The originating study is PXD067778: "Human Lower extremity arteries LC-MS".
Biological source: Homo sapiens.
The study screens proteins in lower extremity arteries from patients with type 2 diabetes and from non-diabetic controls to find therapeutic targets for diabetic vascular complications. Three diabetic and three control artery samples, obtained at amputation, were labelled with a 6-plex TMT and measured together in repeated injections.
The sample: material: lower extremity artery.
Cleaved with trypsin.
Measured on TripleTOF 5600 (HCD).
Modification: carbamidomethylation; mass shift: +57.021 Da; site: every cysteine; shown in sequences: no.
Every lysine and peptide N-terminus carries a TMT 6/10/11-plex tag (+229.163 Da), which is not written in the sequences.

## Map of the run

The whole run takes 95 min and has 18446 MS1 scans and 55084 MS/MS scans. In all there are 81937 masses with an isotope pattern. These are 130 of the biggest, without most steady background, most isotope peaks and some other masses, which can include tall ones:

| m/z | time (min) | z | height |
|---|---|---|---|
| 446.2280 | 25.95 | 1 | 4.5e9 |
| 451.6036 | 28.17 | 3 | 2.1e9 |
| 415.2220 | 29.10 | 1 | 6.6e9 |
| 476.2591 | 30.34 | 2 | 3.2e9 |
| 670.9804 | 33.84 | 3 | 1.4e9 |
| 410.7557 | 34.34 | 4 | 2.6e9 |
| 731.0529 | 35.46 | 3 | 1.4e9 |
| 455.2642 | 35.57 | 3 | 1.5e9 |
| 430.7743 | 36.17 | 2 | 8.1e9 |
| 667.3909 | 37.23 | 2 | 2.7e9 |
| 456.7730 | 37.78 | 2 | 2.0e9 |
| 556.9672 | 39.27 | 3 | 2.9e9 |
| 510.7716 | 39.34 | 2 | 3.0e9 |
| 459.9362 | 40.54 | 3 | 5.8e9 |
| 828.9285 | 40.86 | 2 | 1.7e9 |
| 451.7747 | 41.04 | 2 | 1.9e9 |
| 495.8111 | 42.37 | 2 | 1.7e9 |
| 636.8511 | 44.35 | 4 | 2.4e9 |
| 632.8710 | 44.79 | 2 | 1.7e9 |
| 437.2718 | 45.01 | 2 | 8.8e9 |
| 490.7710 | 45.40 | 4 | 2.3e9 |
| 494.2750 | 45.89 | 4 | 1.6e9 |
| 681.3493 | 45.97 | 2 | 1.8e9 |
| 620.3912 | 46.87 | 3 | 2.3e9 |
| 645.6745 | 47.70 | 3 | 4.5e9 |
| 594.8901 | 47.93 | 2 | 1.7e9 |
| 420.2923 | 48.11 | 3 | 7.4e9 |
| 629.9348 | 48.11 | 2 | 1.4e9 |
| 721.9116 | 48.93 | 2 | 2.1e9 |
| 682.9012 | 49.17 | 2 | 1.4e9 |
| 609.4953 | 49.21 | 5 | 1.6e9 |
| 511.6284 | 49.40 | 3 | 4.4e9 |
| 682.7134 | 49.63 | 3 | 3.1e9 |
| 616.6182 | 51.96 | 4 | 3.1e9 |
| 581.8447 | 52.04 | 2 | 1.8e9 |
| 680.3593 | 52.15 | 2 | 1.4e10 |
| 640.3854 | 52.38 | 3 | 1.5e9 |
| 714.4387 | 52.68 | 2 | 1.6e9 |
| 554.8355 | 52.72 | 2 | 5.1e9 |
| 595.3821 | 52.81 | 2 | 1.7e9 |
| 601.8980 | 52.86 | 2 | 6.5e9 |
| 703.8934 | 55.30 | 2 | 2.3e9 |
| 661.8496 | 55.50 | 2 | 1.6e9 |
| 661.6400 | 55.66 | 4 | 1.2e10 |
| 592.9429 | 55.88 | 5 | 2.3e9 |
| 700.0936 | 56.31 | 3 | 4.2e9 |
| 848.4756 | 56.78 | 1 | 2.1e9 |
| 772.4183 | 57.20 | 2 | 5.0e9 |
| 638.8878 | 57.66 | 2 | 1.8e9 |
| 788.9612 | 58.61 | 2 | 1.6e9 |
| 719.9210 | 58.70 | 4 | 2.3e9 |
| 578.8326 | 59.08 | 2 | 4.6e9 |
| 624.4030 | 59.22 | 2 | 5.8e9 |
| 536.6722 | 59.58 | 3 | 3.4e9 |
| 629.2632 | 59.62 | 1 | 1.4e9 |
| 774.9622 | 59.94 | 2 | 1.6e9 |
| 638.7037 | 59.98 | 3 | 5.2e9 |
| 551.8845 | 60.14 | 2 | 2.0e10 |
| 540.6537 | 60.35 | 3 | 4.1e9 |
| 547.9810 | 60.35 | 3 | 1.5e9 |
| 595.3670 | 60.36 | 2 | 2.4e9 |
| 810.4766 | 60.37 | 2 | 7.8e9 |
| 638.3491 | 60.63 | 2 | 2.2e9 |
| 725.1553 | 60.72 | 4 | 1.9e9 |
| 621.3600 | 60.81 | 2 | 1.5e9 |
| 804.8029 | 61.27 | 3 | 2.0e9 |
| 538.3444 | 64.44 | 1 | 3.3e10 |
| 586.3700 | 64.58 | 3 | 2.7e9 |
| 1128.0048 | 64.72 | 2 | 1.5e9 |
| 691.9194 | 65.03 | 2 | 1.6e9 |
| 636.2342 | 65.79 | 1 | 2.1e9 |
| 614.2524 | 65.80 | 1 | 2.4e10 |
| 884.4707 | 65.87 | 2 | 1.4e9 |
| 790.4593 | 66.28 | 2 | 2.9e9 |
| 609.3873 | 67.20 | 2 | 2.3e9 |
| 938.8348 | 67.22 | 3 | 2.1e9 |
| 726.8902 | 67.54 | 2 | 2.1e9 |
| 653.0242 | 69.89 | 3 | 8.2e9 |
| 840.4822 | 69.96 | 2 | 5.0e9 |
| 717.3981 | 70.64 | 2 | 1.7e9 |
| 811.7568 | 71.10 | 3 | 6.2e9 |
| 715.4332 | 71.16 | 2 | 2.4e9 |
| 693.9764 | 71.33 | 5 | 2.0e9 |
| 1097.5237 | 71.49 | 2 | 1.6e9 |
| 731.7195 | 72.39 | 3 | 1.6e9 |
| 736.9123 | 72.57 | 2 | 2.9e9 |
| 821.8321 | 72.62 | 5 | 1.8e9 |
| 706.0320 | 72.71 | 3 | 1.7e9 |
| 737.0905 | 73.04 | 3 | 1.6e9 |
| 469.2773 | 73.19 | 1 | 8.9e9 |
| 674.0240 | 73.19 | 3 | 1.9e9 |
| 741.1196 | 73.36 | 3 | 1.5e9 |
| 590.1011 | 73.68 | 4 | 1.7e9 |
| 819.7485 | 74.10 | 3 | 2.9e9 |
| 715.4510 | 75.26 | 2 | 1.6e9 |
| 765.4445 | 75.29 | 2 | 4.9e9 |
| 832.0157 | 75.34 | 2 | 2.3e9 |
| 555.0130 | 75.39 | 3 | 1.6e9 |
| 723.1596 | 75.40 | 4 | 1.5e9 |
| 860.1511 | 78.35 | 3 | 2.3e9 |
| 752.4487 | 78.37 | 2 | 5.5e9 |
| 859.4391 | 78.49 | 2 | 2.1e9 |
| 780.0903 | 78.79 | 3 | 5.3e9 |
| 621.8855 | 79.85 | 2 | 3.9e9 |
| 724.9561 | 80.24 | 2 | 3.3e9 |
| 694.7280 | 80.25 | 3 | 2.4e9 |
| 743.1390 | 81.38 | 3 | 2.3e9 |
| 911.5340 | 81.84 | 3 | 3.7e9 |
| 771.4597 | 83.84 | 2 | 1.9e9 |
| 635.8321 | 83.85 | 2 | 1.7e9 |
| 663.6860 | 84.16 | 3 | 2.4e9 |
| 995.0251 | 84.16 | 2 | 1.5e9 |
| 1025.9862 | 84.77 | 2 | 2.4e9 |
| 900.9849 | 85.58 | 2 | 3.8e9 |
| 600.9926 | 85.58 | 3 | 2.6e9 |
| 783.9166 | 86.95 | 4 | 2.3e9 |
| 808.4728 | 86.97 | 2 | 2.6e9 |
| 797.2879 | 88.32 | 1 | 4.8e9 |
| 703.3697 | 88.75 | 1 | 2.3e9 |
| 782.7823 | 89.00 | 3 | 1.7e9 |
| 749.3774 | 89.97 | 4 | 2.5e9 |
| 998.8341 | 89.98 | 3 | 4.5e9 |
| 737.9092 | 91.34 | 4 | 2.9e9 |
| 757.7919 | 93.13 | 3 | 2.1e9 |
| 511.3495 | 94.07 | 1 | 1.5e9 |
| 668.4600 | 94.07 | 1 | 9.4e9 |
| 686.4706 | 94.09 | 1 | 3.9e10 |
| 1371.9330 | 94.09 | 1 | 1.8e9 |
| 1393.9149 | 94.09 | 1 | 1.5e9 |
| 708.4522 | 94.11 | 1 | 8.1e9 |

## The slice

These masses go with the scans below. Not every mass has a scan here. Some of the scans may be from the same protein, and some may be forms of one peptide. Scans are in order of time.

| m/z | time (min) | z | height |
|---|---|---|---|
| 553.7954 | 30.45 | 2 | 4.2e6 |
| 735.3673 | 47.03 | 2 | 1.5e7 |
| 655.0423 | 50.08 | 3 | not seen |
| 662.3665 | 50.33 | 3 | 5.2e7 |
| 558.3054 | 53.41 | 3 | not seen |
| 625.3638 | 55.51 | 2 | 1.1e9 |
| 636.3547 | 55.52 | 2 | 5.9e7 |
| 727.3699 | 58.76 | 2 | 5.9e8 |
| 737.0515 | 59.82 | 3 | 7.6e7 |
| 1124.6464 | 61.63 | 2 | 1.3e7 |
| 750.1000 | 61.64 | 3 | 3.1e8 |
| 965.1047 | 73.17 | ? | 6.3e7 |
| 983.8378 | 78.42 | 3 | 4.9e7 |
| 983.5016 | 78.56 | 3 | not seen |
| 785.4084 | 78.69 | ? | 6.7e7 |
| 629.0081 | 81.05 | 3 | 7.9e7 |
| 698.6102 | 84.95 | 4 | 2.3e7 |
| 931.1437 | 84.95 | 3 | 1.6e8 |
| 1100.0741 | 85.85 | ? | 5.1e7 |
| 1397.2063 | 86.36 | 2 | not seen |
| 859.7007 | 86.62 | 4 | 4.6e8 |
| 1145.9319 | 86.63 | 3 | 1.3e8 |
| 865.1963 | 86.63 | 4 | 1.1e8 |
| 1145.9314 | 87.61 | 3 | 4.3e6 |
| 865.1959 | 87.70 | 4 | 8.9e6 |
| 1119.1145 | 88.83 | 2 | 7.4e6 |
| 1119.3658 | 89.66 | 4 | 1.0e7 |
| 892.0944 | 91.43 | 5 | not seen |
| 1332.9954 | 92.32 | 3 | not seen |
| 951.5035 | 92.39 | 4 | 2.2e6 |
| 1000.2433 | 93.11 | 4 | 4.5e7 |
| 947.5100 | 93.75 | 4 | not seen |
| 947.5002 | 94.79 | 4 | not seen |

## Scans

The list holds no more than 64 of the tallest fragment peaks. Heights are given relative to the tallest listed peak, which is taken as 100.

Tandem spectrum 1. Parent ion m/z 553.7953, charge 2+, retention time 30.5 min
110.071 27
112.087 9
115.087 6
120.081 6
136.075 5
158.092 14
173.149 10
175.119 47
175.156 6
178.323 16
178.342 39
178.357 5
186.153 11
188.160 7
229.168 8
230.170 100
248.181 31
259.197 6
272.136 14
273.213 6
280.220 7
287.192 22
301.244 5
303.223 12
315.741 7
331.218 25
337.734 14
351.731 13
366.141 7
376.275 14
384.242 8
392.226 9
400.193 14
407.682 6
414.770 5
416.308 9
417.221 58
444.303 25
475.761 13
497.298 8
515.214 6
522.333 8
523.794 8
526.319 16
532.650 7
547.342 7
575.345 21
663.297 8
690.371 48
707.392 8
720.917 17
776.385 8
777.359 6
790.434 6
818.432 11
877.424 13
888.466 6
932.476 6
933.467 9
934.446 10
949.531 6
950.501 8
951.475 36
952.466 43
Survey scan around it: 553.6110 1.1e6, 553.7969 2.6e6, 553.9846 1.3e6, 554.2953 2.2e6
Peak assignments:
- immonium R-NH3, 112.087
- y1-NH3, 158.092
- y1, 175.119
- whole tag, 230.170
- y2-NH3, 272.136
- a1, 303.223
- b1, 331.218
- y3-NH3, 400.193
- a2, 416.308
- y3, 417.221
- b2, 444.303
- a3, 547.342
- b3, 575.345
- y5, 663.297
- b4, 690.371
- y6, 776.385
- a5, 790.434
- b5, 818.432
- b6, 932.476
Top hit: TIMDQNR
Confidence: 98%
From: Myosin regulatory light chain 2, ventricular/cardiac muscle isoform (MYL2, P10916) (or a close relative)

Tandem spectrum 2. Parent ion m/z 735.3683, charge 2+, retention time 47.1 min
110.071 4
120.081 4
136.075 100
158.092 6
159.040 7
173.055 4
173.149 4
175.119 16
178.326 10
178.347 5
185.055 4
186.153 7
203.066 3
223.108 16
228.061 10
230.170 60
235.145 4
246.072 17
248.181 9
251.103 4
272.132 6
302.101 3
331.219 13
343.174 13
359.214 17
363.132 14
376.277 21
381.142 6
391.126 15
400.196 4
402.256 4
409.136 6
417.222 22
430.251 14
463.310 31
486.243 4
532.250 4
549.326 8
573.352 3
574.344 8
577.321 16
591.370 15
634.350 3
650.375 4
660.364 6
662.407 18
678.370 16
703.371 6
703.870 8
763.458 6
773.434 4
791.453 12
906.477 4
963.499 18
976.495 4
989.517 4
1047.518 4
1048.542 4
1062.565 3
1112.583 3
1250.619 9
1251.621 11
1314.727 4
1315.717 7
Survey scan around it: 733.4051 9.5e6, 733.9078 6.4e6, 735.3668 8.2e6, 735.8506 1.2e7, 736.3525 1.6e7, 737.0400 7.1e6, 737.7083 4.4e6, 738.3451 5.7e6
Peak assignments:
- immonium F, 120.081
- y1-NH3, 158.092
- y1, 175.119
- whole tag, 230.170
- a1, 331.219
- b1, 359.214
- y3-NH3, 400.196
- a2, 402.256
- y3, 417.222
- b2, 430.251
- y4, 532.250
- a3, 549.326
- b3, 577.321
- a4, 650.375
- b4-H2O, 660.364
- b4, 678.370
- parent-CH4SO++, 703.371
- parent-CH4SO++ iso1, 703.870
- a5, 763.458
- b5, 791.453
- b7-CH4SO, 989.517
- y9-CH4SO, 1047.518
Top hit: EAFTIM[+15.9949]DQNR
Confidence: 99%
From: Myosin regulatory light chain 2, ventricular/cardiac muscle isoform (MYL2, P10916) (or a close relative)

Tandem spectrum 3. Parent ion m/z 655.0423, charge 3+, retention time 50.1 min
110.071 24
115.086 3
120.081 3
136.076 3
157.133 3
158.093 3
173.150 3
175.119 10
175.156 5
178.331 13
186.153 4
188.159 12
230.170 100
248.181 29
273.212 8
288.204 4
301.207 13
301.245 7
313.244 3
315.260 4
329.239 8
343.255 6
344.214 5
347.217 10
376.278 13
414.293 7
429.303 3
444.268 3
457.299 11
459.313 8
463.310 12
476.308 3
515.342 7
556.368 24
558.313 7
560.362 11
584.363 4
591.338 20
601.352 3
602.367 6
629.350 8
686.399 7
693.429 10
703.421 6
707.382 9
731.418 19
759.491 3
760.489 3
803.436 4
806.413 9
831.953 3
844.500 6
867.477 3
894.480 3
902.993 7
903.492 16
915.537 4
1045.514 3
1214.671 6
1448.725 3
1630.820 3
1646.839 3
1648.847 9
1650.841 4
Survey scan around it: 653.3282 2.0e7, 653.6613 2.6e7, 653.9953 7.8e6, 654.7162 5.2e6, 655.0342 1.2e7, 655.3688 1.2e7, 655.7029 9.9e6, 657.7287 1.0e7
Peak assignments:
- immonium H, 110.071
- whole tag, 230.170
- b1, 344.214
- b4++, 347.217
- a2, 429.303
- b2, 457.299
- b3, 556.368
- b4, 693.429
- y5, 806.413
- b12++, 915.537
Top hit: NLVHIITHGEEKD
Confidence: 95%
From: Myosin regulatory light chain 2, ventricular/cardiac muscle isoform (MYL2, P10916)

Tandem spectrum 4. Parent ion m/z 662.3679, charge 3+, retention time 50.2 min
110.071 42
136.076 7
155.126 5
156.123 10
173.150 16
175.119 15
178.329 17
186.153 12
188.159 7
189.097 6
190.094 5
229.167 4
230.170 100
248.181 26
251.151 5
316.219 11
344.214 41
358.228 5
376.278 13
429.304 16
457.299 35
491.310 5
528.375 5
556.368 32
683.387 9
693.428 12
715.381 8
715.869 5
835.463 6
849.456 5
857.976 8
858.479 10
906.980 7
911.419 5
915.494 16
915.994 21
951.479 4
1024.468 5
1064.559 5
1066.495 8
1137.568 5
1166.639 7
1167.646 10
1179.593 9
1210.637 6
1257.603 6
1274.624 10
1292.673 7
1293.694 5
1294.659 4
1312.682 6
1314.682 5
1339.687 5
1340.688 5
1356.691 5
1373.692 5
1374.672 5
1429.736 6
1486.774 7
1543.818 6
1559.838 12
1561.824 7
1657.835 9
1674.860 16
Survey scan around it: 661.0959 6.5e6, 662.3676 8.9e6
Against scan 3, the neutral mass is about 21.98 Da heavier. Recurring here: that scan's b1, b2, b3 and b4.
Peak assignments:
- immonium H, 110.071
- whole tag, 230.170
- a1, 316.219
- b1, 344.214
- a2, 429.304
- b2, 457.299
- y2, 491.310
- a3, 528.375
- b3, 556.368
- b10++, 683.387
- b4, 693.428
- y10++, 715.381
- y7, 1066.495
- y8, 1179.593
- y9, 1292.673
- y10, 1429.736
Top hit: NLVHIITHGEEKD plus a sodium ion in place of a proton (+21.982 Da), site not determined
Confidence: 90%
From: Myosin regulatory light chain 2, ventricular/cardiac muscle isoform (MYL2, P10916)

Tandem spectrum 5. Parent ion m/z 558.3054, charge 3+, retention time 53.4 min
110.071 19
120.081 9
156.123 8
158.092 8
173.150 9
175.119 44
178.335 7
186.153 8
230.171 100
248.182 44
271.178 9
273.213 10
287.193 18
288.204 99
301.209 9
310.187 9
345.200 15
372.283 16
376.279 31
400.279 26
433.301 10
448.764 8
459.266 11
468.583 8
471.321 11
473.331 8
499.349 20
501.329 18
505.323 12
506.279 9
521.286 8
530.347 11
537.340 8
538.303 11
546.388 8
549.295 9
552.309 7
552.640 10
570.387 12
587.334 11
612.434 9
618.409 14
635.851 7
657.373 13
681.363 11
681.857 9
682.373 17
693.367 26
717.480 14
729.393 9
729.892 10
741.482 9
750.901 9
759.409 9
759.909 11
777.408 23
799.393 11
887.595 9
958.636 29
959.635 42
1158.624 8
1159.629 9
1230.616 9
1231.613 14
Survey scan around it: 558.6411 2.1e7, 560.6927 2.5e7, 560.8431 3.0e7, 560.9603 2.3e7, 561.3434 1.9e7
Peak assignments:
- immonium F, 120.081
- y1-NH3, 158.092
- y1, 175.119
- whole tag, 230.171
- y2-NH3, 271.178
- y2, 288.204
- b1, 345.200
- y6++, 506.279
- b3, 549.295
- parent-H2O+++, 552.309
- parent-NH3+++, 552.640
- b7++, 635.851
- b8++, 693.367
- b5, 799.393
Top hit: DGFIDKNDLR with a sodium ion in place of a proton (+21.982 Da); the site is not settled
Confidence: 90%
From: Myosin regulatory light chain 2, ventricular/cardiac muscle isoform (MYL2, P10916)

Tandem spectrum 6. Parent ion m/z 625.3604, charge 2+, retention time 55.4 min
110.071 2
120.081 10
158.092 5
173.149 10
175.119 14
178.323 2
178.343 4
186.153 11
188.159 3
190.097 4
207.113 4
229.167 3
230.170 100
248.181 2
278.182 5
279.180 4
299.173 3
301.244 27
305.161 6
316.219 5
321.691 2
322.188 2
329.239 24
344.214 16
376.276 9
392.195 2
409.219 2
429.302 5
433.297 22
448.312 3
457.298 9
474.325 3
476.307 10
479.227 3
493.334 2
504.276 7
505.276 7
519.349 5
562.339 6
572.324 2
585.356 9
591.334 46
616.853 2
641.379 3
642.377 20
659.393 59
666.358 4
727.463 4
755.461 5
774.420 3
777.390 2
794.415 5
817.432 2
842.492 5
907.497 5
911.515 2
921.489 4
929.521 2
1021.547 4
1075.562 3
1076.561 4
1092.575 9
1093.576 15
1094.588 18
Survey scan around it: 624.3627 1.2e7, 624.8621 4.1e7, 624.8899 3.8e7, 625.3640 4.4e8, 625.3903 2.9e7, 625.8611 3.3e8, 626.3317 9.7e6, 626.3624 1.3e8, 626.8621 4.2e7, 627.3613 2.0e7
Peak assignments:
- immonium F, 120.081
- whole tag, 230.170
- a1, 301.244
- y4-NH3++, 321.691
- b1, 329.239
- y1, 376.276
- y2, 433.297
- a2, 448.312
- b2, 476.307
- y3, 562.339
- b3, 591.334
- parent-NH3++, 616.853
- y4-H2O, 641.379
- y4, 659.393
- y5, 774.420
- b5, 817.432
- y6, 921.489
Top hit: VFDPEGK
Confidence: 90%
From: Myosin regulatory light chain 2, ventricular/cardiac muscle isoform (MYL2, P10916)
Probable co-eluting peptide: NLQGISSFR (2+, m/z 625.86): y1 175.119, y2 322.188, y3 409.219, b2 457.298, b3 585.356, b4 642.377, y6 666.358, b5 755.461, y7 794.415, b6 842.492, y8 907.497, b7 929.521

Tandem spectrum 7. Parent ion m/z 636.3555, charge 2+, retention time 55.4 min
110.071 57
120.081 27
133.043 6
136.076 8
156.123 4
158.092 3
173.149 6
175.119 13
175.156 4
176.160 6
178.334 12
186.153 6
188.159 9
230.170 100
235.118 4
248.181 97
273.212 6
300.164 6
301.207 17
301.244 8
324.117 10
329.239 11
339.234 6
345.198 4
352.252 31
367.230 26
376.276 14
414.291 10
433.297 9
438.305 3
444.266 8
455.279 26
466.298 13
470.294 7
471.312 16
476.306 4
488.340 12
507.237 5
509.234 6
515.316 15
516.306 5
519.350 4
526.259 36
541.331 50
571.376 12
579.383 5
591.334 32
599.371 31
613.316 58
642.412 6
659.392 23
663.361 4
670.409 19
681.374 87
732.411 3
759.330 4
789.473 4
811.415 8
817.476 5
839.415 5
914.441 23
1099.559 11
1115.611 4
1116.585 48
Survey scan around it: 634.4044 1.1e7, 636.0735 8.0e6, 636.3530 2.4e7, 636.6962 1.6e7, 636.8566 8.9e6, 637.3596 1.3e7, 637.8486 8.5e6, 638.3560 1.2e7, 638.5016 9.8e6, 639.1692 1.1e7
Peak assignments:
- immonium F, 120.081
- whole tag, 230.170
- a1, 301.244
- b1, 329.239
- y1, 376.276
- y2, 433.297
- b2, 476.306
- b3, 613.316
- y4, 659.392
- a5, 811.415
- b5, 839.415
Top hit: VFDPEGK with a sodium ion in place of a proton (+21.982 Da); the site is not settled
Confidence: 40%
From: Myosin regulatory light chain 2, ventricular/cardiac muscle isoform (MYL2, P10916), if the peptide is right

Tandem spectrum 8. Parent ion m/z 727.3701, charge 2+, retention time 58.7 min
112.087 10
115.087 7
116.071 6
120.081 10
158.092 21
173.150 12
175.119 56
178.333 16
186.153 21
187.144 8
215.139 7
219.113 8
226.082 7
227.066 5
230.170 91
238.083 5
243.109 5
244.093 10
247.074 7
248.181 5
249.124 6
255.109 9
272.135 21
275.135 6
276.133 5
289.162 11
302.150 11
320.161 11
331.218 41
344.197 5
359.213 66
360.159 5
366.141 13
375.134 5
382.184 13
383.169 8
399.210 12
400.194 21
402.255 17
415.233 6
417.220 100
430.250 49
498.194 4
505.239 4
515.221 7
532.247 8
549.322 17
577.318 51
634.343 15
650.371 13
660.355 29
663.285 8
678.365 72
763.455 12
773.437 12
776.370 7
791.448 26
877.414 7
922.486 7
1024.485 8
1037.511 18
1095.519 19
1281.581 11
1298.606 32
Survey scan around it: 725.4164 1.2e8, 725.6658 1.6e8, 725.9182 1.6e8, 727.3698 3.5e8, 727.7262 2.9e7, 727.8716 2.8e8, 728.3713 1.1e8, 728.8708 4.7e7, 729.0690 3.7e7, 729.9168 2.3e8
Against scan 2, the neutral mass is about 16.00 Da lighter. Shared peaks include that scan's b1, b2, b3, b4, b5, y1, y3 and y4.
Peak assignments:
- immonium R-NH3, 112.087
- immonium F, 120.081
- y1-NH3, 158.092
- y1, 175.119
- internal-TI-CO, 187.144
- internal-TI, 215.139
- internal-AF, 219.113
- whole tag, 230.170
- internal-QN, 243.109
- internal-DQ, 244.093
- internal-MD, 247.074
- internal-FT, 249.124
- y2-NH3, 272.135
- y2, 289.162
- internal-AFT-H2O, 302.150
- internal-AFT, 320.161
- a1, 331.218
- b1, 359.213
- internal-IMD, 360.159
- internal-MDQ, 375.134
- y3-H2O, 399.210
- y3-NH3, 400.194
- a2, 402.255
- y3, 417.220
- b2, 430.250
- y4-NH3, 515.221
- y4, 532.247
- a3, 549.322
- b3, 577.318
- a4, 650.371
- b4-H2O, 660.355
- y5, 663.285
- b4, 678.365
- a5, 763.455
- b5-H2O, 773.437
- y6, 776.370
- b5, 791.448
- y7, 877.414
- b6, 922.486
- y8, 1024.485
- b7, 1037.511
- y9, 1095.519
Top hit: EAFTIMDQNR
Confidence: 99%
From: Myosin regulatory light chain 2, ventricular/cardiac muscle isoform (MYL2, P10916) (or a close relative)

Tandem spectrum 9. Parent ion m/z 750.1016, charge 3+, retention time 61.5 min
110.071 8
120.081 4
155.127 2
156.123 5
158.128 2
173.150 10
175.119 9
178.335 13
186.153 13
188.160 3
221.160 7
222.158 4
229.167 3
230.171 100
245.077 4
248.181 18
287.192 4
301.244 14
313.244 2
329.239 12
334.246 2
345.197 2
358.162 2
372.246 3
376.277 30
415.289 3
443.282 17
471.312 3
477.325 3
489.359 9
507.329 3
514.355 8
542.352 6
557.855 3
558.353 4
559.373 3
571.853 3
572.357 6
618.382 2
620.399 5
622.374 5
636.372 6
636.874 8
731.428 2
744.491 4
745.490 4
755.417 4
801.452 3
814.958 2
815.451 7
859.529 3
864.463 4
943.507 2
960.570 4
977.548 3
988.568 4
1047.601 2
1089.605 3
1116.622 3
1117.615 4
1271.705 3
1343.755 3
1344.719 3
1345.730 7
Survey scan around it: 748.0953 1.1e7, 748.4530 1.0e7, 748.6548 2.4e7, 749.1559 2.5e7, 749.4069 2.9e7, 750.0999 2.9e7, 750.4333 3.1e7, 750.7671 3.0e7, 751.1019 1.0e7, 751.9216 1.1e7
Peak assignments:
- whole tag, 230.171
- a1, 301.244
- b1, 329.239
- internal-EID, 358.162
- y1, 376.277
- a2, 415.289
- b2, 443.282
- y2, 489.359
- b5++, 507.329
- a3, 514.355
- b3, 542.352
- b6++, 571.853
- y3, 620.399
- b7++, 636.372
- b7++ iso1, 636.874
- y4-H2O, 731.428
- b10++, 814.958
- y5, 864.463
- y6, 977.548
Top hit: VNVKNEEIDEMIK
Confidence: 99%
From: Myosin regulatory light chain 2, ventricular/cardiac muscle isoform (MYL2, P10916)

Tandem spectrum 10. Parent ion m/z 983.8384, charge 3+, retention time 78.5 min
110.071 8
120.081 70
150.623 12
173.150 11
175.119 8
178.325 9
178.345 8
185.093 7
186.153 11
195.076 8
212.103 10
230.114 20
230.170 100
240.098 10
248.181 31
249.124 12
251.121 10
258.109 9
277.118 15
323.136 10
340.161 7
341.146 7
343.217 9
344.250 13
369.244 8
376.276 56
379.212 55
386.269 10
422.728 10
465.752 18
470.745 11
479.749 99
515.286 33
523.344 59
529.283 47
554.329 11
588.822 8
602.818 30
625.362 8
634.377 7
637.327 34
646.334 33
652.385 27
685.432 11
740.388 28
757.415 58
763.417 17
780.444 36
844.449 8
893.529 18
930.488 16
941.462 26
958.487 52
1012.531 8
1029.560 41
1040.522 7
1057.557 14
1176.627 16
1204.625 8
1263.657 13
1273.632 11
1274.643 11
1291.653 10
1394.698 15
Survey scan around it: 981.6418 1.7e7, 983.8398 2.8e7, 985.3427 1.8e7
Peak assignments:
- immonium F, 120.081
- internal-QT-H2O, 212.103
- internal-QT, 230.114
- whole tag, 230.170
- internal-EQ-H2O, 240.098
- internal-FE-CO, 249.124
- internal-EQ, 258.109
- internal-FE, 277.118
- y1, 376.276
- b6++, 379.212
- b1, 386.269
- b7++, 422.728
- b8-H2O++, 470.745
- b8++, 479.749
- y2, 523.344
- b9++, 529.283
- b4-NH3, 554.329
- b10++, 602.818
- b5-NH3, 625.362
- y3-H2O, 634.377
- b11-H2O++, 637.327
- b11++, 646.334
- y3, 652.385
- b6-NH3, 740.388
- b6, 757.415
- y4-NH3, 763.417
- y4, 780.444
- b7, 844.449
- y5, 893.529
- b8-NH3, 941.462
- b8, 958.487
- a9, 1029.560
- b9-NH3, 1040.522
- b9, 1057.557
- a10, 1176.627
- b10, 1204.625
- a11, 1263.657
- b11-NH3, 1274.643
- b11, 1291.653
Top hit: RAGGAN[+0.9840]SNVFSMFEQTQIQEFK picked at isotope +1
Confidence: 90%
From: Myosin regulatory light chain 2, ventricular/cardiac muscle isoform (MYL2, P10916)

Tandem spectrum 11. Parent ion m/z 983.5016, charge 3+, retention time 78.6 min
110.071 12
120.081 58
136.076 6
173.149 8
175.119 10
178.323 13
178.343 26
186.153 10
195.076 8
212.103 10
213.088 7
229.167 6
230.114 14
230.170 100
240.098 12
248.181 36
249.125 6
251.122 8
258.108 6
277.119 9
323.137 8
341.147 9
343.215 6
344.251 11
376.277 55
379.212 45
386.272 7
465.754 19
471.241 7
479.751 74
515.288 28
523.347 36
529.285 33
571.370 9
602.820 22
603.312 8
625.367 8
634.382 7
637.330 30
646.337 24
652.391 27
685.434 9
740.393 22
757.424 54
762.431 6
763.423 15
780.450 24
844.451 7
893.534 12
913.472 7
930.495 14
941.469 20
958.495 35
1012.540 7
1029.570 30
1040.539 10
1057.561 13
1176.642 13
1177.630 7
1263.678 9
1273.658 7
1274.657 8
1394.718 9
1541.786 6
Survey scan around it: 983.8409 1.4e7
Peak assignments:
- immonium F, 120.081
- internal-QT-H2O, 212.103
- internal-QT, 230.114
- whole tag, 230.170
- internal-EQ-H2O, 240.098
- internal-FE-CO, 249.125
- internal-EQ, 258.108
- internal-FE, 277.119
- y1, 376.277
- b6++, 379.212
- b1, 386.272
- b8-NH3++, 471.241
- b8++, 479.751
- y2, 523.347
- b9++, 529.285
- b10++, 602.820
- b5-NH3, 625.367
- y3-H2O, 634.382
- b11-H2O++, 637.330
- b11++, 646.337
- y3, 652.391
- b6-NH3, 740.393
- b6, 757.424
- y4-H2O, 762.431
- y4-NH3, 763.423
- y4, 780.450
- b7, 844.451
- y5, 893.534
- a8, 930.495
- b8-NH3, 941.469
- b8, 958.495
- a9, 1029.570
- b9-NH3, 1040.539
- b9, 1057.561
- b11-H2O, 1273.658
- b11-H2O iso1, 1274.657
Top hit: RAGGAN[+0.9840]SNVFSMFEQTQIQEFK
Confidence: 98%
From: Myosin regulatory light chain 2, ventricular/cardiac muscle isoform (MYL2, P10916)

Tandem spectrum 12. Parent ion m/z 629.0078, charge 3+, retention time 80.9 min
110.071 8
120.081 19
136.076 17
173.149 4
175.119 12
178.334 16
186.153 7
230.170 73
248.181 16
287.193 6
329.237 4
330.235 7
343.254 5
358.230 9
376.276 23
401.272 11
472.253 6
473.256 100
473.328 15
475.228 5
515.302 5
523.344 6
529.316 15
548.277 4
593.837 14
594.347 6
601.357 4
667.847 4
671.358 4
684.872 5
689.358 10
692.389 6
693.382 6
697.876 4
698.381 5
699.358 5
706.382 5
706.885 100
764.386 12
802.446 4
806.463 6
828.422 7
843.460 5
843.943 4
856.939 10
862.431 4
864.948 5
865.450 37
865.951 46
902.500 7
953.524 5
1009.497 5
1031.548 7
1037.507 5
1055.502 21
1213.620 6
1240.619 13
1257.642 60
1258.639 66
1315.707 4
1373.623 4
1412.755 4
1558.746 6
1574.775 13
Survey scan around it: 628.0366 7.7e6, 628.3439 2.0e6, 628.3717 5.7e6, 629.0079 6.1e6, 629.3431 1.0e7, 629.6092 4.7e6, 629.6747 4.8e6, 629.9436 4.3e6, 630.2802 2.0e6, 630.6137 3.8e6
Peak assignments:
- immonium F, 120.081
- whole tag, 230.170
- b1, 287.193
- a2, 330.235
- b2, 358.230
- y1, 376.276
- b3, 473.256
- y2, 523.344
- y8++, 593.837
- a5, 671.358
- y10-H2O++, 697.876
- y10-H2O++ iso1, 698.381
- b5, 699.358
- y10++, 706.885
- y9, 1315.707
- y10, 1412.755
Top hit: GADPEETILNAFK with a sodium ion in place of a proton (+21.982 Da) (unlocalised)
Confidence: 90%
From: Myosin regulatory light chain 2, ventricular/cardiac muscle isoform (MYL2, P10916)

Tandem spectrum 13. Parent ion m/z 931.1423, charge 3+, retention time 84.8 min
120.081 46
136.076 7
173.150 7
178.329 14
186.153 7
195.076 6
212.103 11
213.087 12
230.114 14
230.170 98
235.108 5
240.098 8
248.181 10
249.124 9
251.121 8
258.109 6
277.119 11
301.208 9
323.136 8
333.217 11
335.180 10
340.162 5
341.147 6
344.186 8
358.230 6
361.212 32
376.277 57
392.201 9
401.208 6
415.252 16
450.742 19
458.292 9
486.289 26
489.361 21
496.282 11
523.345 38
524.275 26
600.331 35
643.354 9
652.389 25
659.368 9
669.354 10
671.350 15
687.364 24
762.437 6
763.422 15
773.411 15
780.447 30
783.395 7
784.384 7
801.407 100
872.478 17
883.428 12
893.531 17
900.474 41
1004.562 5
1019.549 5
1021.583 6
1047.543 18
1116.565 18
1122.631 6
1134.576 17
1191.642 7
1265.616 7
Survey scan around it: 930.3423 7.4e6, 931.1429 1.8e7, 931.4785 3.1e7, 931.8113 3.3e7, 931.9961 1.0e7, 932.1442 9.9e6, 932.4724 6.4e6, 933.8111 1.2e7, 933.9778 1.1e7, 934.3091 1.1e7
Compared with scan 11, the neutral mass is about 157.08 Da lighter. Shared peaks include scan 11's y1, y2, y3, y4 and y5. Moved by the same mass: scan 11's b6 to 600.331 (b5 here), b7 to 687.364 (b6 here), b8 to 801.407 (b7 here), b9 to 900.474 (b8 here).
Peak assignments:
- immonium F, 120.081
- internal-QT-H2O, 212.103
- internal-QT, 230.114
- whole tag, 230.170
- internal-FS, 235.108
- internal-EQ-H2O, 240.098
- internal-FE-CO, 249.124
- internal-EQ, 258.109
- internal-FE, 277.119
- b1, 301.208
- b2, 358.230
- y1, 376.277
- b3, 415.252
- a4, 458.292
- b4, 486.289
- y2, 523.345
- b5, 600.331
- y3, 652.389
- a6, 659.368
- b6-H2O, 669.354
- b6, 687.364
- y4-H2O, 762.437
- y4-NH3, 763.422
- a7, 773.411
- y4, 780.447
- b7-H2O, 783.395
- b7-NH3, 784.384
- b7, 801.407
- a8, 872.478
- y5, 893.531
- b8, 900.474
- y6-NH3, 1004.562
- a9, 1019.549
- y6, 1021.583
- b9, 1047.543
- b10-H2O, 1116.565
- y7, 1122.631
- b10, 1134.576
- b11, 1265.616
Top hit: AGGANSNVFSMFEQTQIQEFK
Confidence: 99%
From: Myosin regulatory light chain 2, ventricular/cardiac muscle isoform (MYL2, P10916)

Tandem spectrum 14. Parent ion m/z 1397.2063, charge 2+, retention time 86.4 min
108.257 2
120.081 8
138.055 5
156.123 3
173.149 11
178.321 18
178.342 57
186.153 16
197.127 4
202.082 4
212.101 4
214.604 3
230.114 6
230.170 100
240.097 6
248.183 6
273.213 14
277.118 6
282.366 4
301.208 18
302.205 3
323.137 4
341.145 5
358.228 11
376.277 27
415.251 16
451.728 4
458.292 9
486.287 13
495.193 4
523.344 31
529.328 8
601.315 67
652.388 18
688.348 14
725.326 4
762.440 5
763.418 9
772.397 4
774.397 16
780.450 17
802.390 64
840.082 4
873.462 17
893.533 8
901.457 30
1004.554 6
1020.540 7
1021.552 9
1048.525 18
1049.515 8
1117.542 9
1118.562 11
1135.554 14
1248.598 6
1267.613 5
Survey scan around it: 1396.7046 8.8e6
Peak assignments:
- immonium F, 120.081
- internal-SN, 202.082
- internal-QT-H2O, 212.101
- internal-QT, 230.114
- whole tag, 230.170
- a1, 273.213
- internal-FE, 277.118
- b1, 301.208
- b2, 358.228
- y1, 376.277
- b3, 415.251
- a4, 458.292
- b4, 486.287
- internal-SMFE, 495.193
- y2, 523.344
- b5, 601.315
- y3, 652.388
- b6, 688.348
- y4-H2O, 762.440
- y4-NH3, 763.418
- a7, 774.397
- y4, 780.450
- b7, 802.390
- a8, 873.462
- y5, 893.533
- b8, 901.457
- y6-NH3, 1004.554
- b9, 1048.525
- b10-H2O, 1117.542
- b10, 1135.554
- b11-H2O, 1248.598
Top hit: AGGAN[+0.9840]SNVFSMFEQTQIQEFK picked at isotope +1
Confidence: 90%
From: Myosin regulatory light chain 2, ventricular/cardiac muscle isoform (MYL2, P10916)

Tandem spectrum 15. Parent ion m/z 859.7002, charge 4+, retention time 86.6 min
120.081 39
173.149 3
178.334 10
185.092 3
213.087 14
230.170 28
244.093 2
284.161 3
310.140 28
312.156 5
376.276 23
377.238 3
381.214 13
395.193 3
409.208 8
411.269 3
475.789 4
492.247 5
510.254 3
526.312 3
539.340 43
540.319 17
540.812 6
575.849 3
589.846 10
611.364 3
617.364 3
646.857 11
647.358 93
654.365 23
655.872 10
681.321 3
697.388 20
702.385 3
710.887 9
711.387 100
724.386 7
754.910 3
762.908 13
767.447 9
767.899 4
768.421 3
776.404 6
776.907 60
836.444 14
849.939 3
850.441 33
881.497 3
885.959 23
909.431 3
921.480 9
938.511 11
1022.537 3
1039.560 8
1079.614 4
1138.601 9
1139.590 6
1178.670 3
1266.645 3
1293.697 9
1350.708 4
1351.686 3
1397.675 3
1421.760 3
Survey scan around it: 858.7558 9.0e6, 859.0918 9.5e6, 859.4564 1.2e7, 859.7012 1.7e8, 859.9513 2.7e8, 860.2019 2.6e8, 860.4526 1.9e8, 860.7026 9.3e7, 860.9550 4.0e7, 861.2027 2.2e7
Peak assignments:
- immonium F, 120.081
- internal-PD-CO, 185.092
- internal-PD, 213.087
- whole tag, 230.170
- internal-DQ, 244.093
- internal-PPD, 310.140
- internal-PDV, 312.156
- y1, 376.276
- b1, 377.238
- internal-PPDV, 409.208
- b3++, 411.269
- b4++, 475.789
- internal-PPDVT, 510.254
- y2, 539.340
- b6++, 589.846
- b7++, 647.358
- y3, 654.365
- b8-H2O++, 702.385
- b8++, 711.387
- y11++, 724.386
- y4, 767.447
- b9-H2O++, 767.899
- b9++, 776.907
- b10++, 850.441
- y5, 881.497
- b11++, 885.959
- b12++, 921.480
- y6, 938.511
- y7-NH3, 1022.537
- y7, 1039.560
- b5, 1079.614
- b7, 1293.697
- y10, 1350.708
- b8, 1421.760
Top hit: FSKEEVDQMFAAFPPDVTGNLDYK
Confidence: 99%
From: Myosin regulatory light chain 2, ventricular/cardiac muscle isoform (MYL2, P10916)

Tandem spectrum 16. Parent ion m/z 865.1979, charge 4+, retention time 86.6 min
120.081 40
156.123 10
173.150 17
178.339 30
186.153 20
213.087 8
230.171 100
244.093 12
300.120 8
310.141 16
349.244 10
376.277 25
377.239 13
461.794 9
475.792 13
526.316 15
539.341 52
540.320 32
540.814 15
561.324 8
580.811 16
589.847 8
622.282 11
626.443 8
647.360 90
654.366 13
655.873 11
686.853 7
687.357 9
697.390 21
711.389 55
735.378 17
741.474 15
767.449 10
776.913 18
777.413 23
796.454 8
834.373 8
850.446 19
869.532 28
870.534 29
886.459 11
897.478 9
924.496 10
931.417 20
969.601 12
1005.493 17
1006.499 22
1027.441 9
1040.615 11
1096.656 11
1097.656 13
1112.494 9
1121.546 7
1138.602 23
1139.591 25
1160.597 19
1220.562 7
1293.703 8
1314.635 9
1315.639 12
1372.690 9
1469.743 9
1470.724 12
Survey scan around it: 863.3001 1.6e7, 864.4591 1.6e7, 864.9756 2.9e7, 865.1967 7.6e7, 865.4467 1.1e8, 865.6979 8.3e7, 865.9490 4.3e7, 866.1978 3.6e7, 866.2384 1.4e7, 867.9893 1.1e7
Peak assignments: none
Top hit: unassigned

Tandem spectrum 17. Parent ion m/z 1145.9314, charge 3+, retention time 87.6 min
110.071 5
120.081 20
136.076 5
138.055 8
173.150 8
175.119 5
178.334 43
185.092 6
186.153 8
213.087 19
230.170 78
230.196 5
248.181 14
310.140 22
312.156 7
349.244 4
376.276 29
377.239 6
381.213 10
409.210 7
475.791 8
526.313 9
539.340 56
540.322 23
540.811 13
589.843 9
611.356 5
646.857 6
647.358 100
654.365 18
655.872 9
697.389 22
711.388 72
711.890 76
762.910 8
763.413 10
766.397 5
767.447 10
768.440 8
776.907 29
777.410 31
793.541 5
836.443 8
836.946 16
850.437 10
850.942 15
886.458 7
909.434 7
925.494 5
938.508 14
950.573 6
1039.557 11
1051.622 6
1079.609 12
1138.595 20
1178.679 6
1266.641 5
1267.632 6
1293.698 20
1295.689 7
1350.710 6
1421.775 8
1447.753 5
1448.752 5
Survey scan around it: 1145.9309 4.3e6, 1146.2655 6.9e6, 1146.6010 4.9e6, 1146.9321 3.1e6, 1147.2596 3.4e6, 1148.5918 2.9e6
Same neutral mass as scan 15, at another charge. Shared peaks include that scan's b10++, y1, y2, y3, y4, y6, y7 and y10.
Peak assignments:
- immonium F, 120.081
- immonium Y, 136.076
- internal-PD-CO, 185.092
- internal-PD, 213.087
- whole tag, 230.170
- internal-PPD, 310.140
- internal-PDV, 312.156
- a1, 349.244
- y1, 376.276
- b1, 377.239
- internal-PPDV, 409.210
- b4++, 475.791
- y2, 539.340
- b6++, 589.843
- b7++, 647.358
- y3, 654.365
- b8++, 711.388
- b8++ iso1, 711.890
- y4, 767.447
- b9++, 776.907
- b9++ iso1, 777.410
- a3, 793.541
- b10++, 850.437
- b10++ iso1, 850.942
- y6, 938.508
- b4, 950.573
- y7, 1039.557
- a5, 1051.622
- b5, 1079.609
- b6, 1178.679
- b7, 1293.698
- y10, 1350.710
- b8, 1421.775
- y11, 1447.753
- y11 iso1, 1448.752
Top hit: FSKEEVDQMFAAFPPDVTGNLDYK
Confidence: 99%
From: Myosin regulatory light chain 2, ventricular/cardiac muscle isoform (MYL2, P10916)

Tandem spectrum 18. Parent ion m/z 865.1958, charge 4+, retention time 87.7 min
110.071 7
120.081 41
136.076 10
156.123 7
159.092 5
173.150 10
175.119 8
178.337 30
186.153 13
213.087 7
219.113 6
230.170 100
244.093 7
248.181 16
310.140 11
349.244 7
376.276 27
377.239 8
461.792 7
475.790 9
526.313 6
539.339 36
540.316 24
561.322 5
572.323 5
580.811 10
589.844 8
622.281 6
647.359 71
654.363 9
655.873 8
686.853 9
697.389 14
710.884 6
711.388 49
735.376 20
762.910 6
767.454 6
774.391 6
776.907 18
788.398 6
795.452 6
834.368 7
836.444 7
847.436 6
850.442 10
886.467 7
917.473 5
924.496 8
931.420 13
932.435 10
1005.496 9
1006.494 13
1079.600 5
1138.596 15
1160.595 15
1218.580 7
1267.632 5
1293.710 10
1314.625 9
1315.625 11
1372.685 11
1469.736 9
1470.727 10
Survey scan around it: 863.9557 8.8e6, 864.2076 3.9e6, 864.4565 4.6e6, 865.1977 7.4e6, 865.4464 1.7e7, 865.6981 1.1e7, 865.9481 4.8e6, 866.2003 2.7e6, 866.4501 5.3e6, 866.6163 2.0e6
Peak assignments: none
Top hit: no confident match

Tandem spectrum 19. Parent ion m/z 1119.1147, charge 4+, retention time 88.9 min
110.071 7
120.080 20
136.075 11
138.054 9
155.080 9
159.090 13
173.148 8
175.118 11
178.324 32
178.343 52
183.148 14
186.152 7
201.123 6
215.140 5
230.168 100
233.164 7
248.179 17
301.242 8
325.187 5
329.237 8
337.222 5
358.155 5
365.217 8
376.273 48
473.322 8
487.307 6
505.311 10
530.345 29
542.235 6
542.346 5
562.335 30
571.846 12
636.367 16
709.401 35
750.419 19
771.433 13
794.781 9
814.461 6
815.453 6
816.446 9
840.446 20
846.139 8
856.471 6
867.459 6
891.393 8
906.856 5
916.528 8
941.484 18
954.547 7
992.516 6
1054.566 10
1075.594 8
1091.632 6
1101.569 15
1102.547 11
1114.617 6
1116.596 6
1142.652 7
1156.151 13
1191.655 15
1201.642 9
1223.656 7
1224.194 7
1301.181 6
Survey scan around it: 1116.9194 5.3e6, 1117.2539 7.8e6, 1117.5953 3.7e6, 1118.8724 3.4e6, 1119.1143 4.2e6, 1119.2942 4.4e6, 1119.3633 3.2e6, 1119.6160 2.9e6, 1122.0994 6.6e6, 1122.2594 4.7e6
Peak assignments:
- immonium F, 120.080
- whole tag, 230.168
- a1, 301.242
- internal-PIN, 325.187
- b1, 329.237
- internal-EID, 358.155
- y1, 376.273
- y2-H2O, 487.307
- y2, 505.311
- b3, 542.346
- y3, 562.335
- b6++, 571.846
- b7++, 636.367
- y4, 709.401
- b9++, 750.419
- y5, 840.446
- b17+++, 867.459
- y6, 941.484
- y7, 1054.566
- y8, 1201.642
Top hit: VNVKNEEIDEMIKEAP[+15.9949]GPINFTVFLTMFGEK picked at isotope +1
Confidence: 70%
Other candidates: VNVKNEEIDEM[+15.9949]IKEAPGPINFTVFLTMFGEK picked at isotope +1 (15%)
Too few site-determining ions to place the modification firmly.
From: Myosin regulatory light chain 2, ventricular/cardiac muscle isoform (MYL2, P10916)

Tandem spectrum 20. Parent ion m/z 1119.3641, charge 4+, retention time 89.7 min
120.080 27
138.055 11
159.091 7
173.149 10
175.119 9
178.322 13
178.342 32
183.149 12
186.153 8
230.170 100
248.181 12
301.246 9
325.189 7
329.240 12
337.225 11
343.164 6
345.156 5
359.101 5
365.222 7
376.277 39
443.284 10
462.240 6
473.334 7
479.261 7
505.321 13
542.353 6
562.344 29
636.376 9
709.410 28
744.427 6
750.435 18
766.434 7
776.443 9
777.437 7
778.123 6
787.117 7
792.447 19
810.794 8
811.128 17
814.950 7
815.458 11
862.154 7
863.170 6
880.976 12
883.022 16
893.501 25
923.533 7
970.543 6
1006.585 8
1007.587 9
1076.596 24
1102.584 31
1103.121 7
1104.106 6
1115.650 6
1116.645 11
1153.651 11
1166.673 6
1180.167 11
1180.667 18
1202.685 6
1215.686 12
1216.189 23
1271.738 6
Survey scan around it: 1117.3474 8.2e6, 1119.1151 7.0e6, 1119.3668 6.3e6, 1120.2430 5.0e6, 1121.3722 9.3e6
Peak assignments:
- immonium F, 120.080
- whole tag, 230.170
- a1, 301.246
- internal-PIN, 325.189
- b1, 329.240
- y1, 376.277
- b2, 443.284
- internal-NFTV, 462.240
- y2, 505.321
- b3, 542.353
- y3, 562.344
- b7++, 636.376
- y4, 709.410
- b9++, 750.435
- b14+++, 787.117
- b15+++, 810.794
- b15+++ iso1, 811.128
- b10++, 814.950
- b10++ iso1, 815.458
- b13++, 1115.650
- b14++, 1180.167
- b14++ iso1, 1180.667
- b15++, 1215.686
- b15++ iso1, 1216.189
- b7, 1271.738
Top hit: VNVKNEEIDEMIKEAP[+15.9949]GPINFTVFLTMFGEK picked at isotope +2
Confidence: 70%
Other candidates: VNVKNEEIDEMIKEAPGPINFTVFLTM[+15.9949]FGEK picked at isotope +2 (10%)
Too few site-determining ions to place the modification firmly.
From: Myosin regulatory light chain 2, ventricular/cardiac muscle isoform (MYL2, P10916)

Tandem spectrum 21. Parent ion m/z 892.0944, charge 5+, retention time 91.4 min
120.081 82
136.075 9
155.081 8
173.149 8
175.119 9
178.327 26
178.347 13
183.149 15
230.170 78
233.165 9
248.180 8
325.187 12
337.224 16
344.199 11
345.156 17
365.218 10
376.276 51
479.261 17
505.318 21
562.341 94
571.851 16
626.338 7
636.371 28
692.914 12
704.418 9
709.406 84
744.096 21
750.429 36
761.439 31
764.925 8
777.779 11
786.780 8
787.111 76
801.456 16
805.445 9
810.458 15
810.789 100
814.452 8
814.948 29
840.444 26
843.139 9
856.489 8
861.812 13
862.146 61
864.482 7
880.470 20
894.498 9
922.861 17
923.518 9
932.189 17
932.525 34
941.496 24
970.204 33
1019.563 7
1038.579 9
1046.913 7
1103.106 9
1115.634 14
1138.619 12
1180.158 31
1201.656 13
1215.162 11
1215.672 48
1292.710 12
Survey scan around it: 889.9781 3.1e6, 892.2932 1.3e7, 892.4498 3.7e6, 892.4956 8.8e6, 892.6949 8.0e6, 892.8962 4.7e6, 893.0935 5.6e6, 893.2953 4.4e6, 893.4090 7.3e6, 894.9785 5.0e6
Compared with scan 9, the neutral mass is about 2208.15 Da heavier. Recurring here: scan 9's b6++, b7++, b10++ and y1.
Peak assignments:
- immonium F, 120.081
- internal-PG, 155.081
- whole tag, 230.170
- internal-PIN, 325.187
- internal-PGPI, 365.218
- y1, 376.276
- internal-PGPIN, 479.261
- y2, 505.318
- y3, 562.341
- b6++, 571.851
- b7++, 636.371
- b8++, 692.914
- y4, 709.406
- b13+++, 744.096
- b9++, 750.429
- b14+++, 787.111
- b15+++, 810.789
- b10++, 814.948
- y5, 840.444
- b16+++, 843.139
- b17+++, 862.146
- b11++, 880.470
- b18+++, 894.498
- b19+++, 932.189
- b19+++ iso1, 932.525
- y6, 941.496
- b20+++, 970.204
- b13++, 1115.634
- b14++, 1180.158
- y8, 1201.656
- b15++, 1215.672
- b17++, 1292.710
Top hit: VNVKNEEIDEMIKEAPGPINFTVFLTMFGEK
Confidence: 99%
From: Myosin regulatory light chain 2, ventricular/cardiac muscle isoform (MYL2, P10916)

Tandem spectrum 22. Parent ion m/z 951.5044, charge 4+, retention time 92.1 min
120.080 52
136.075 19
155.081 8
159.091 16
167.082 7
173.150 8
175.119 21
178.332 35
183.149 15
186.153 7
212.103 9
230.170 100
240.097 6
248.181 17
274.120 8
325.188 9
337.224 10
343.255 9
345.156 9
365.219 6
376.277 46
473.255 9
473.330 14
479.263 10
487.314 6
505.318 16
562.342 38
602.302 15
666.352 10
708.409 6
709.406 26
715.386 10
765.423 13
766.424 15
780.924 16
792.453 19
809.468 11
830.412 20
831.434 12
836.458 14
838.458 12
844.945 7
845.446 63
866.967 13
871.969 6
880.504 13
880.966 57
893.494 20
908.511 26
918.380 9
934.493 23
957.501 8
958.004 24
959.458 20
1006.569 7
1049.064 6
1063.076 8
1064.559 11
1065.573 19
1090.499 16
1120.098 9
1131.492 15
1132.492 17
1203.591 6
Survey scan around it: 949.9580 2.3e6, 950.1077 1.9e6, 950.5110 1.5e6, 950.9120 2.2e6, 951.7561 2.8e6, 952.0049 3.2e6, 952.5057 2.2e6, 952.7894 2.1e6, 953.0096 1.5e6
Compared with scan 21, the neutral mass is about 653.45 Da lighter. Shared peaks include scan 21's y1, y2, y3 and y4.
Peak assignments:
- immonium F, 120.080
- internal-PG, 155.081
- whole tag, 230.170
- internal-PIN, 325.188
- internal-PGPI, 365.219
- y1, 376.277
- b2, 473.255
- internal-PGPIN, 479.263
- y2-H2O, 487.314
- y2, 505.318
- y3, 562.342
- b3, 602.302
- y4, 709.406
- b4, 715.386
- b9++, 780.924
- y5-CH4SO, 792.453
- b5, 830.412
- y12-NH3++, 831.434
- b10++, 845.446
- b11-H2O++, 871.969
- b11++, 880.966
- y6-CH4SO, 893.494
- y6, 957.501
- b13++, 958.004
- b6, 959.458
- y17-NH3++, 1049.064
- b15++, 1063.076
- b7, 1090.499
- b16++, 1120.098
- b8, 1203.591
Top hit: NEEIDEMIKEAPGPINFTVFLTM[+15.9949]FGEK
Confidence: 99%
From: Myosin regulatory light chain 2, ventricular/cardiac muscle isoform (MYL2, P10916)

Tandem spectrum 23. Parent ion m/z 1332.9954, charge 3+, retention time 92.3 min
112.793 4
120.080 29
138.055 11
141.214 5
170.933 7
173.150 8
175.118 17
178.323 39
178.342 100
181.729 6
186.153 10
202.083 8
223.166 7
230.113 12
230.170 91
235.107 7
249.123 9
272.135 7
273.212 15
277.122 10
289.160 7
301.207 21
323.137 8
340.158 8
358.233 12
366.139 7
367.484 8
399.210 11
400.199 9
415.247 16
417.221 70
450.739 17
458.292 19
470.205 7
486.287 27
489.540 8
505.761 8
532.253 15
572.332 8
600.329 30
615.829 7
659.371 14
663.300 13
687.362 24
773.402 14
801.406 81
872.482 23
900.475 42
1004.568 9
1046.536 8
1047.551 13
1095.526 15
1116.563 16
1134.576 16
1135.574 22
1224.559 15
Against scan 13, this peptide measures about 1205.56 Da heavier. Recurring here: that scan's b3, b4, b5, b6, b7, b8, b9 and b10.
Peak assignments:
- immonium F, 120.080
- y1, 175.118
- internal-NS, 202.083
- internal-QT, 230.113
- whole tag, 230.170
- internal-FS, 235.107
- internal-FT, 249.123
- y2-NH3, 272.135
- a1, 273.212
- y2, 289.160
- b1, 301.207
- y5-H2O++, 323.137
- b2, 358.233
- y3-H2O, 399.210
- y3-NH3, 400.199
- b3, 415.247
- y3, 417.221
- a4, 458.292
- b4, 486.287
- y4, 532.253
- a5, 572.332
- b5, 600.329
- a6, 659.371
- y5, 663.300
- b6, 687.362
- b7, 801.406
- a8, 872.482
- b8, 900.475
- b9, 1047.551
- y9, 1095.526
- b10-H2O, 1116.563
- b10, 1134.576
- b10 iso1, 1135.574
- y10, 1224.559
Top hit: AGGANSNVFSMFEQTQIQEFKEAFTIMDQNR
Confidence: 99%
From: Myosin regulatory light chain 2, ventricular/cardiac muscle isoform (MYL2, P10916)

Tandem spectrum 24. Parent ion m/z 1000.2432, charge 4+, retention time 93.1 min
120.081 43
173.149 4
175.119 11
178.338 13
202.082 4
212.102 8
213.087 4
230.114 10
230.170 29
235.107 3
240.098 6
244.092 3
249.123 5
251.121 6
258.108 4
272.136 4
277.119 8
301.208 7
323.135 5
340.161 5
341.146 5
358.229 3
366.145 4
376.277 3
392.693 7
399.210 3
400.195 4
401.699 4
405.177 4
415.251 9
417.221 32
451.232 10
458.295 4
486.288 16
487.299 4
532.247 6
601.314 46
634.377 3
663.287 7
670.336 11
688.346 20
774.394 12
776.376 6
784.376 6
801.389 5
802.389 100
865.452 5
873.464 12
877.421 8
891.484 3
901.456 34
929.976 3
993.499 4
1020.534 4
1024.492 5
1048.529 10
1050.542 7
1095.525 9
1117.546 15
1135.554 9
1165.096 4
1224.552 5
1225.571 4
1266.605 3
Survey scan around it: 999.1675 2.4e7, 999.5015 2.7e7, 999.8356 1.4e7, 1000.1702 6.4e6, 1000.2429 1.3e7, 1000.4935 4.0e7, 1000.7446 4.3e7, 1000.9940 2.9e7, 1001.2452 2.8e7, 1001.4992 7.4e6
Relative to scan 23, the neutral mass is about 0.98 Da heavier. Shared peaks include scan 23's b2, b3, b4, y1, y3, y4, y5 and y9. Moved by the same mass: scan 23's b5 to 601.314, b6 to 688.346, b7 to 802.389, b8 to 901.456, b9 to 1048.529.
Peak assignments:
- immonium F, 120.081
- y1, 175.119
- internal-SN, 202.082
- internal-QT-H2O, 212.102
- internal-QT, 230.114
- whole tag, 230.170
- internal-FS, 235.107
- internal-EQ-H2O, 240.098
- internal-DQ, 244.092
- internal-FT, 249.123
- internal-EQ, 258.108
- y2-NH3, 272.136
- internal-FE, 277.119
- b1, 301.208
- b2, 358.229
- internal-FSM, 366.145
- y3-H2O, 399.210
- y3-NH3, 400.195
- internal-FEQ, 405.177
- b3, 415.251
- y3, 417.221
- a4, 458.295
- b4, 486.288
- y4, 532.247
- b5, 601.314
- internal-EFK, 634.377
- y5, 663.287
- b6-H2O, 670.336
- b6, 688.346
- a7, 774.394
- y6, 776.376
- b7-H2O, 784.376
- b7, 802.389
- a8, 873.464
- y7, 877.421
- b8, 901.456
- y14++, 993.499
- a9, 1020.534
- y8, 1024.492
- b9, 1048.529
- y9, 1095.525
- b10-H2O, 1117.546
- b10, 1135.554
- b11, 1266.605
Top hit: AGGAN[+0.9840]SNVFSMFEQTQIQEFKEAFTIMDQNR
Confidence: 99%
From: Myosin regulatory light chain 2, ventricular/cardiac muscle isoform (MYL2, P10916)

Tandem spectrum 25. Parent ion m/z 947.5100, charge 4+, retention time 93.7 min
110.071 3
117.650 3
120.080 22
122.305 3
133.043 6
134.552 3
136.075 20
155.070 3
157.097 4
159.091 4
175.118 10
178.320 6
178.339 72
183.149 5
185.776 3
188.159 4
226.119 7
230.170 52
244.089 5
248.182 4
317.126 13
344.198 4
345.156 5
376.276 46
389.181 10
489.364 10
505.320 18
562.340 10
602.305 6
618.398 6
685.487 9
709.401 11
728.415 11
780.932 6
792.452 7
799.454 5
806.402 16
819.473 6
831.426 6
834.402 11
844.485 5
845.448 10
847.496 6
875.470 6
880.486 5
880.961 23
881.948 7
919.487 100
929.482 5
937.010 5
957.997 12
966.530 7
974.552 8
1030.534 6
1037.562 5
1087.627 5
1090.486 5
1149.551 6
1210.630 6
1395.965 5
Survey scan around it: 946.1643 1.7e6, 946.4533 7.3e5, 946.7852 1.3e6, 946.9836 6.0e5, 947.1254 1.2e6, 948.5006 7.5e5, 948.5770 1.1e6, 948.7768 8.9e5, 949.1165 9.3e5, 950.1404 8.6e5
Relative to scan 22, this peptide measures about 15.98 Da lighter. Recurring here: scan 22's b9++, b10++, b11++, b13++, y1, y2, y3 and y4.
Peak assignments:
- immonium F, 120.080
- internal-APG, 226.119
- whole tag, 230.170
- y1, 376.276
- y2, 505.320
- y3, 562.340
- b3, 602.305
- y4, 709.401
- b9++, 780.932
- b10++, 845.448
- b11++, 880.961
- b12++, 929.482
- y14++, 937.010
- b13++, 957.997
- y7-NH3, 1037.562
- b7, 1090.486
Top hit: NEEIDEMIKEAPGPINFTVFLTMFGEK
Confidence: 90%
From: Myosin regulatory light chain 2, ventricular/cardiac muscle isoform (MYL2, P10916)

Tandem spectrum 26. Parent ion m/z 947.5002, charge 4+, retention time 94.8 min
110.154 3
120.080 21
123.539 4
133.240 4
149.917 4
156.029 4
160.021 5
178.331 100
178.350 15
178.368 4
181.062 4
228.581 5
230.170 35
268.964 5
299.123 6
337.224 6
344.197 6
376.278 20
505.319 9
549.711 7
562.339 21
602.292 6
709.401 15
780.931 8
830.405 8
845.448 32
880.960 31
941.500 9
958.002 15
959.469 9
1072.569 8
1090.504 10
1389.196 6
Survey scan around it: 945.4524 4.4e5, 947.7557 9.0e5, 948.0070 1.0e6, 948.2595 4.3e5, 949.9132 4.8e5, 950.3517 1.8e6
Same precursor as scan 25. The peaks in common include that scan's b9++, b10++, b11++, b13++, y1, y2, y3 and y4.
Peak assignments:
- immonium F, 120.080
- whole tag, 230.170
- y1, 376.278
- y2, 505.319
- y3, 562.339
- b3, 602.292
- y4, 709.401
- b9++, 780.931
- b5, 830.405
- b10++, 845.448
- b11++, 880.960
- y6, 941.500
- b13++, 958.002
- b6, 959.469
- b7, 1090.504
Top hit: NEEIDEMIKEAPGPINFTVFLTMFGEK
Confidence: 90%
From: Myosin regulatory light chain 2, ventricular/cardiac muscle isoform (MYL2, P10916)

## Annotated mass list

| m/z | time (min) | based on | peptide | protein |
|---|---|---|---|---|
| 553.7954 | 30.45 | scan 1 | TIMDQNR | MYL2 (or a close relative) |
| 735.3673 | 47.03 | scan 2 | EAFTIM[+15.9949]DQNR | MYL2 (or a close relative) |
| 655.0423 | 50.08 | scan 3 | NLVHIITHGEEKD | MYL2 |
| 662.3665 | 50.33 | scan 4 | NLVHIITHGEEKD and a sodium ion in place of a proton (+21.982 Da), position not fixed by the fragments | MYL2 |
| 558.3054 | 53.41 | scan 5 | DGFIDKNDLR with a sodium ion in place of a proton (+21.982 Da); the site is not settled | MYL2 |
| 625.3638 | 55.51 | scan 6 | VFDPEGK | MYL2 |
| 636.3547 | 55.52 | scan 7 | VFDPEGK plus a sodium ion in place of a proton (+21.982 Da), site not determined (only a guess) | MYL2, if the peptide is right |
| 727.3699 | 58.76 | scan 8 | EAFTIMDQNR | MYL2 (or a close relative) |
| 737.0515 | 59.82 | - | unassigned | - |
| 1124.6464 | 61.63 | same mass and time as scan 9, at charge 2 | VNVKNEEIDEMIK | MYL2 |
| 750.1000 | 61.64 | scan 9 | VNVKNEEIDEMIK | MYL2 |
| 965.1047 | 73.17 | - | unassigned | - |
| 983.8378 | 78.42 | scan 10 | RAGGAN[+0.9840]SNVFSMFEQTQIQEFK picked at isotope +1 | MYL2 |
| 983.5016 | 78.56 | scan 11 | RAGGAN[+0.9840]SNVFSMFEQTQIQEFK | MYL2 |
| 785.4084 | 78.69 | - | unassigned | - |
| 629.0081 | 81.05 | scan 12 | GADPEETILNAFK with a sodium ion in place of a proton (+21.982 Da) (unlocalised) | MYL2 |
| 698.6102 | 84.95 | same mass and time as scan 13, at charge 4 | AGGANSNVFSMFEQTQIQEFK | MYL2 |
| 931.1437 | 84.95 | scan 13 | AGGANSNVFSMFEQTQIQEFK | MYL2 |
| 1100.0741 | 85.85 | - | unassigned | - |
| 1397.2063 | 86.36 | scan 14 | AGGAN[+0.9840]SNVFSMFEQTQIQEFK picked at isotope +1 | MYL2 |
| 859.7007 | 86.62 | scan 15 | FSKEEVDQMFAAFPPDVTGNLDYK | MYL2 |
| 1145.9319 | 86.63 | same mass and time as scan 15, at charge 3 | FSKEEVDQMFAAFPPDVTGNLDYK | MYL2 |
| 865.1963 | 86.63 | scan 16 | unassigned | - |
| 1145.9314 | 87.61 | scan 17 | FSKEEVDQMFAAFPPDVTGNLDYK | MYL2 |
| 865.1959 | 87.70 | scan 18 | unassigned | - |
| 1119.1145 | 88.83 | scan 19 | VNVKNEEIDEMIKEAP[+15.9949]GPINFTVFLTMFGEK picked at isotope +1 (site uncertain) | MYL2 |
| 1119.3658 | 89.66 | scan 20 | VNVKNEEIDEMIKEAP[+15.9949]GPINFTVFLTMFGEK picked at isotope +2 (site uncertain) | MYL2 |
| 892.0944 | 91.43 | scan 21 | VNVKNEEIDEMIKEAPGPINFTVFLTMFGEK | MYL2 |
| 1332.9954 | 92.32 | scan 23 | AGGANSNVFSMFEQTQIQEFKEAFTIMDQNR | MYL2 |
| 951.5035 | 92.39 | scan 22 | NEEIDEMIKEAPGPINFTVFLTM[+15.9949]FGEK | MYL2 |
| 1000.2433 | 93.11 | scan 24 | AGGAN[+0.9840]SNVFSMFEQTQIQEFKEAFTIMDQNR | MYL2 |
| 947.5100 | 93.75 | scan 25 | NEEIDEMIKEAPGPINFTVFLTMFGEK | MYL2 |
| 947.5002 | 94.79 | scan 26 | NEEIDEMIKEAPGPINFTVFLTMFGEK | MYL2 |

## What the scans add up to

- Scans 1, 2, 3, 4, 5, 6, 8, 9, 10, 11, 12, 13, 14, 15, 17, 19, 20, 21, 22, 23, 24, 25 and 26: 13 peptides of Myosin regulatory light chain 2, ventricular/cardiac muscle isoform (MYL2, P10916). These scans cover residues 9-50, 59-89, 92-111 and 130-166 of its 166 residues. 2 of the peptides could also come from a close relative. Scan 7 may belong here too.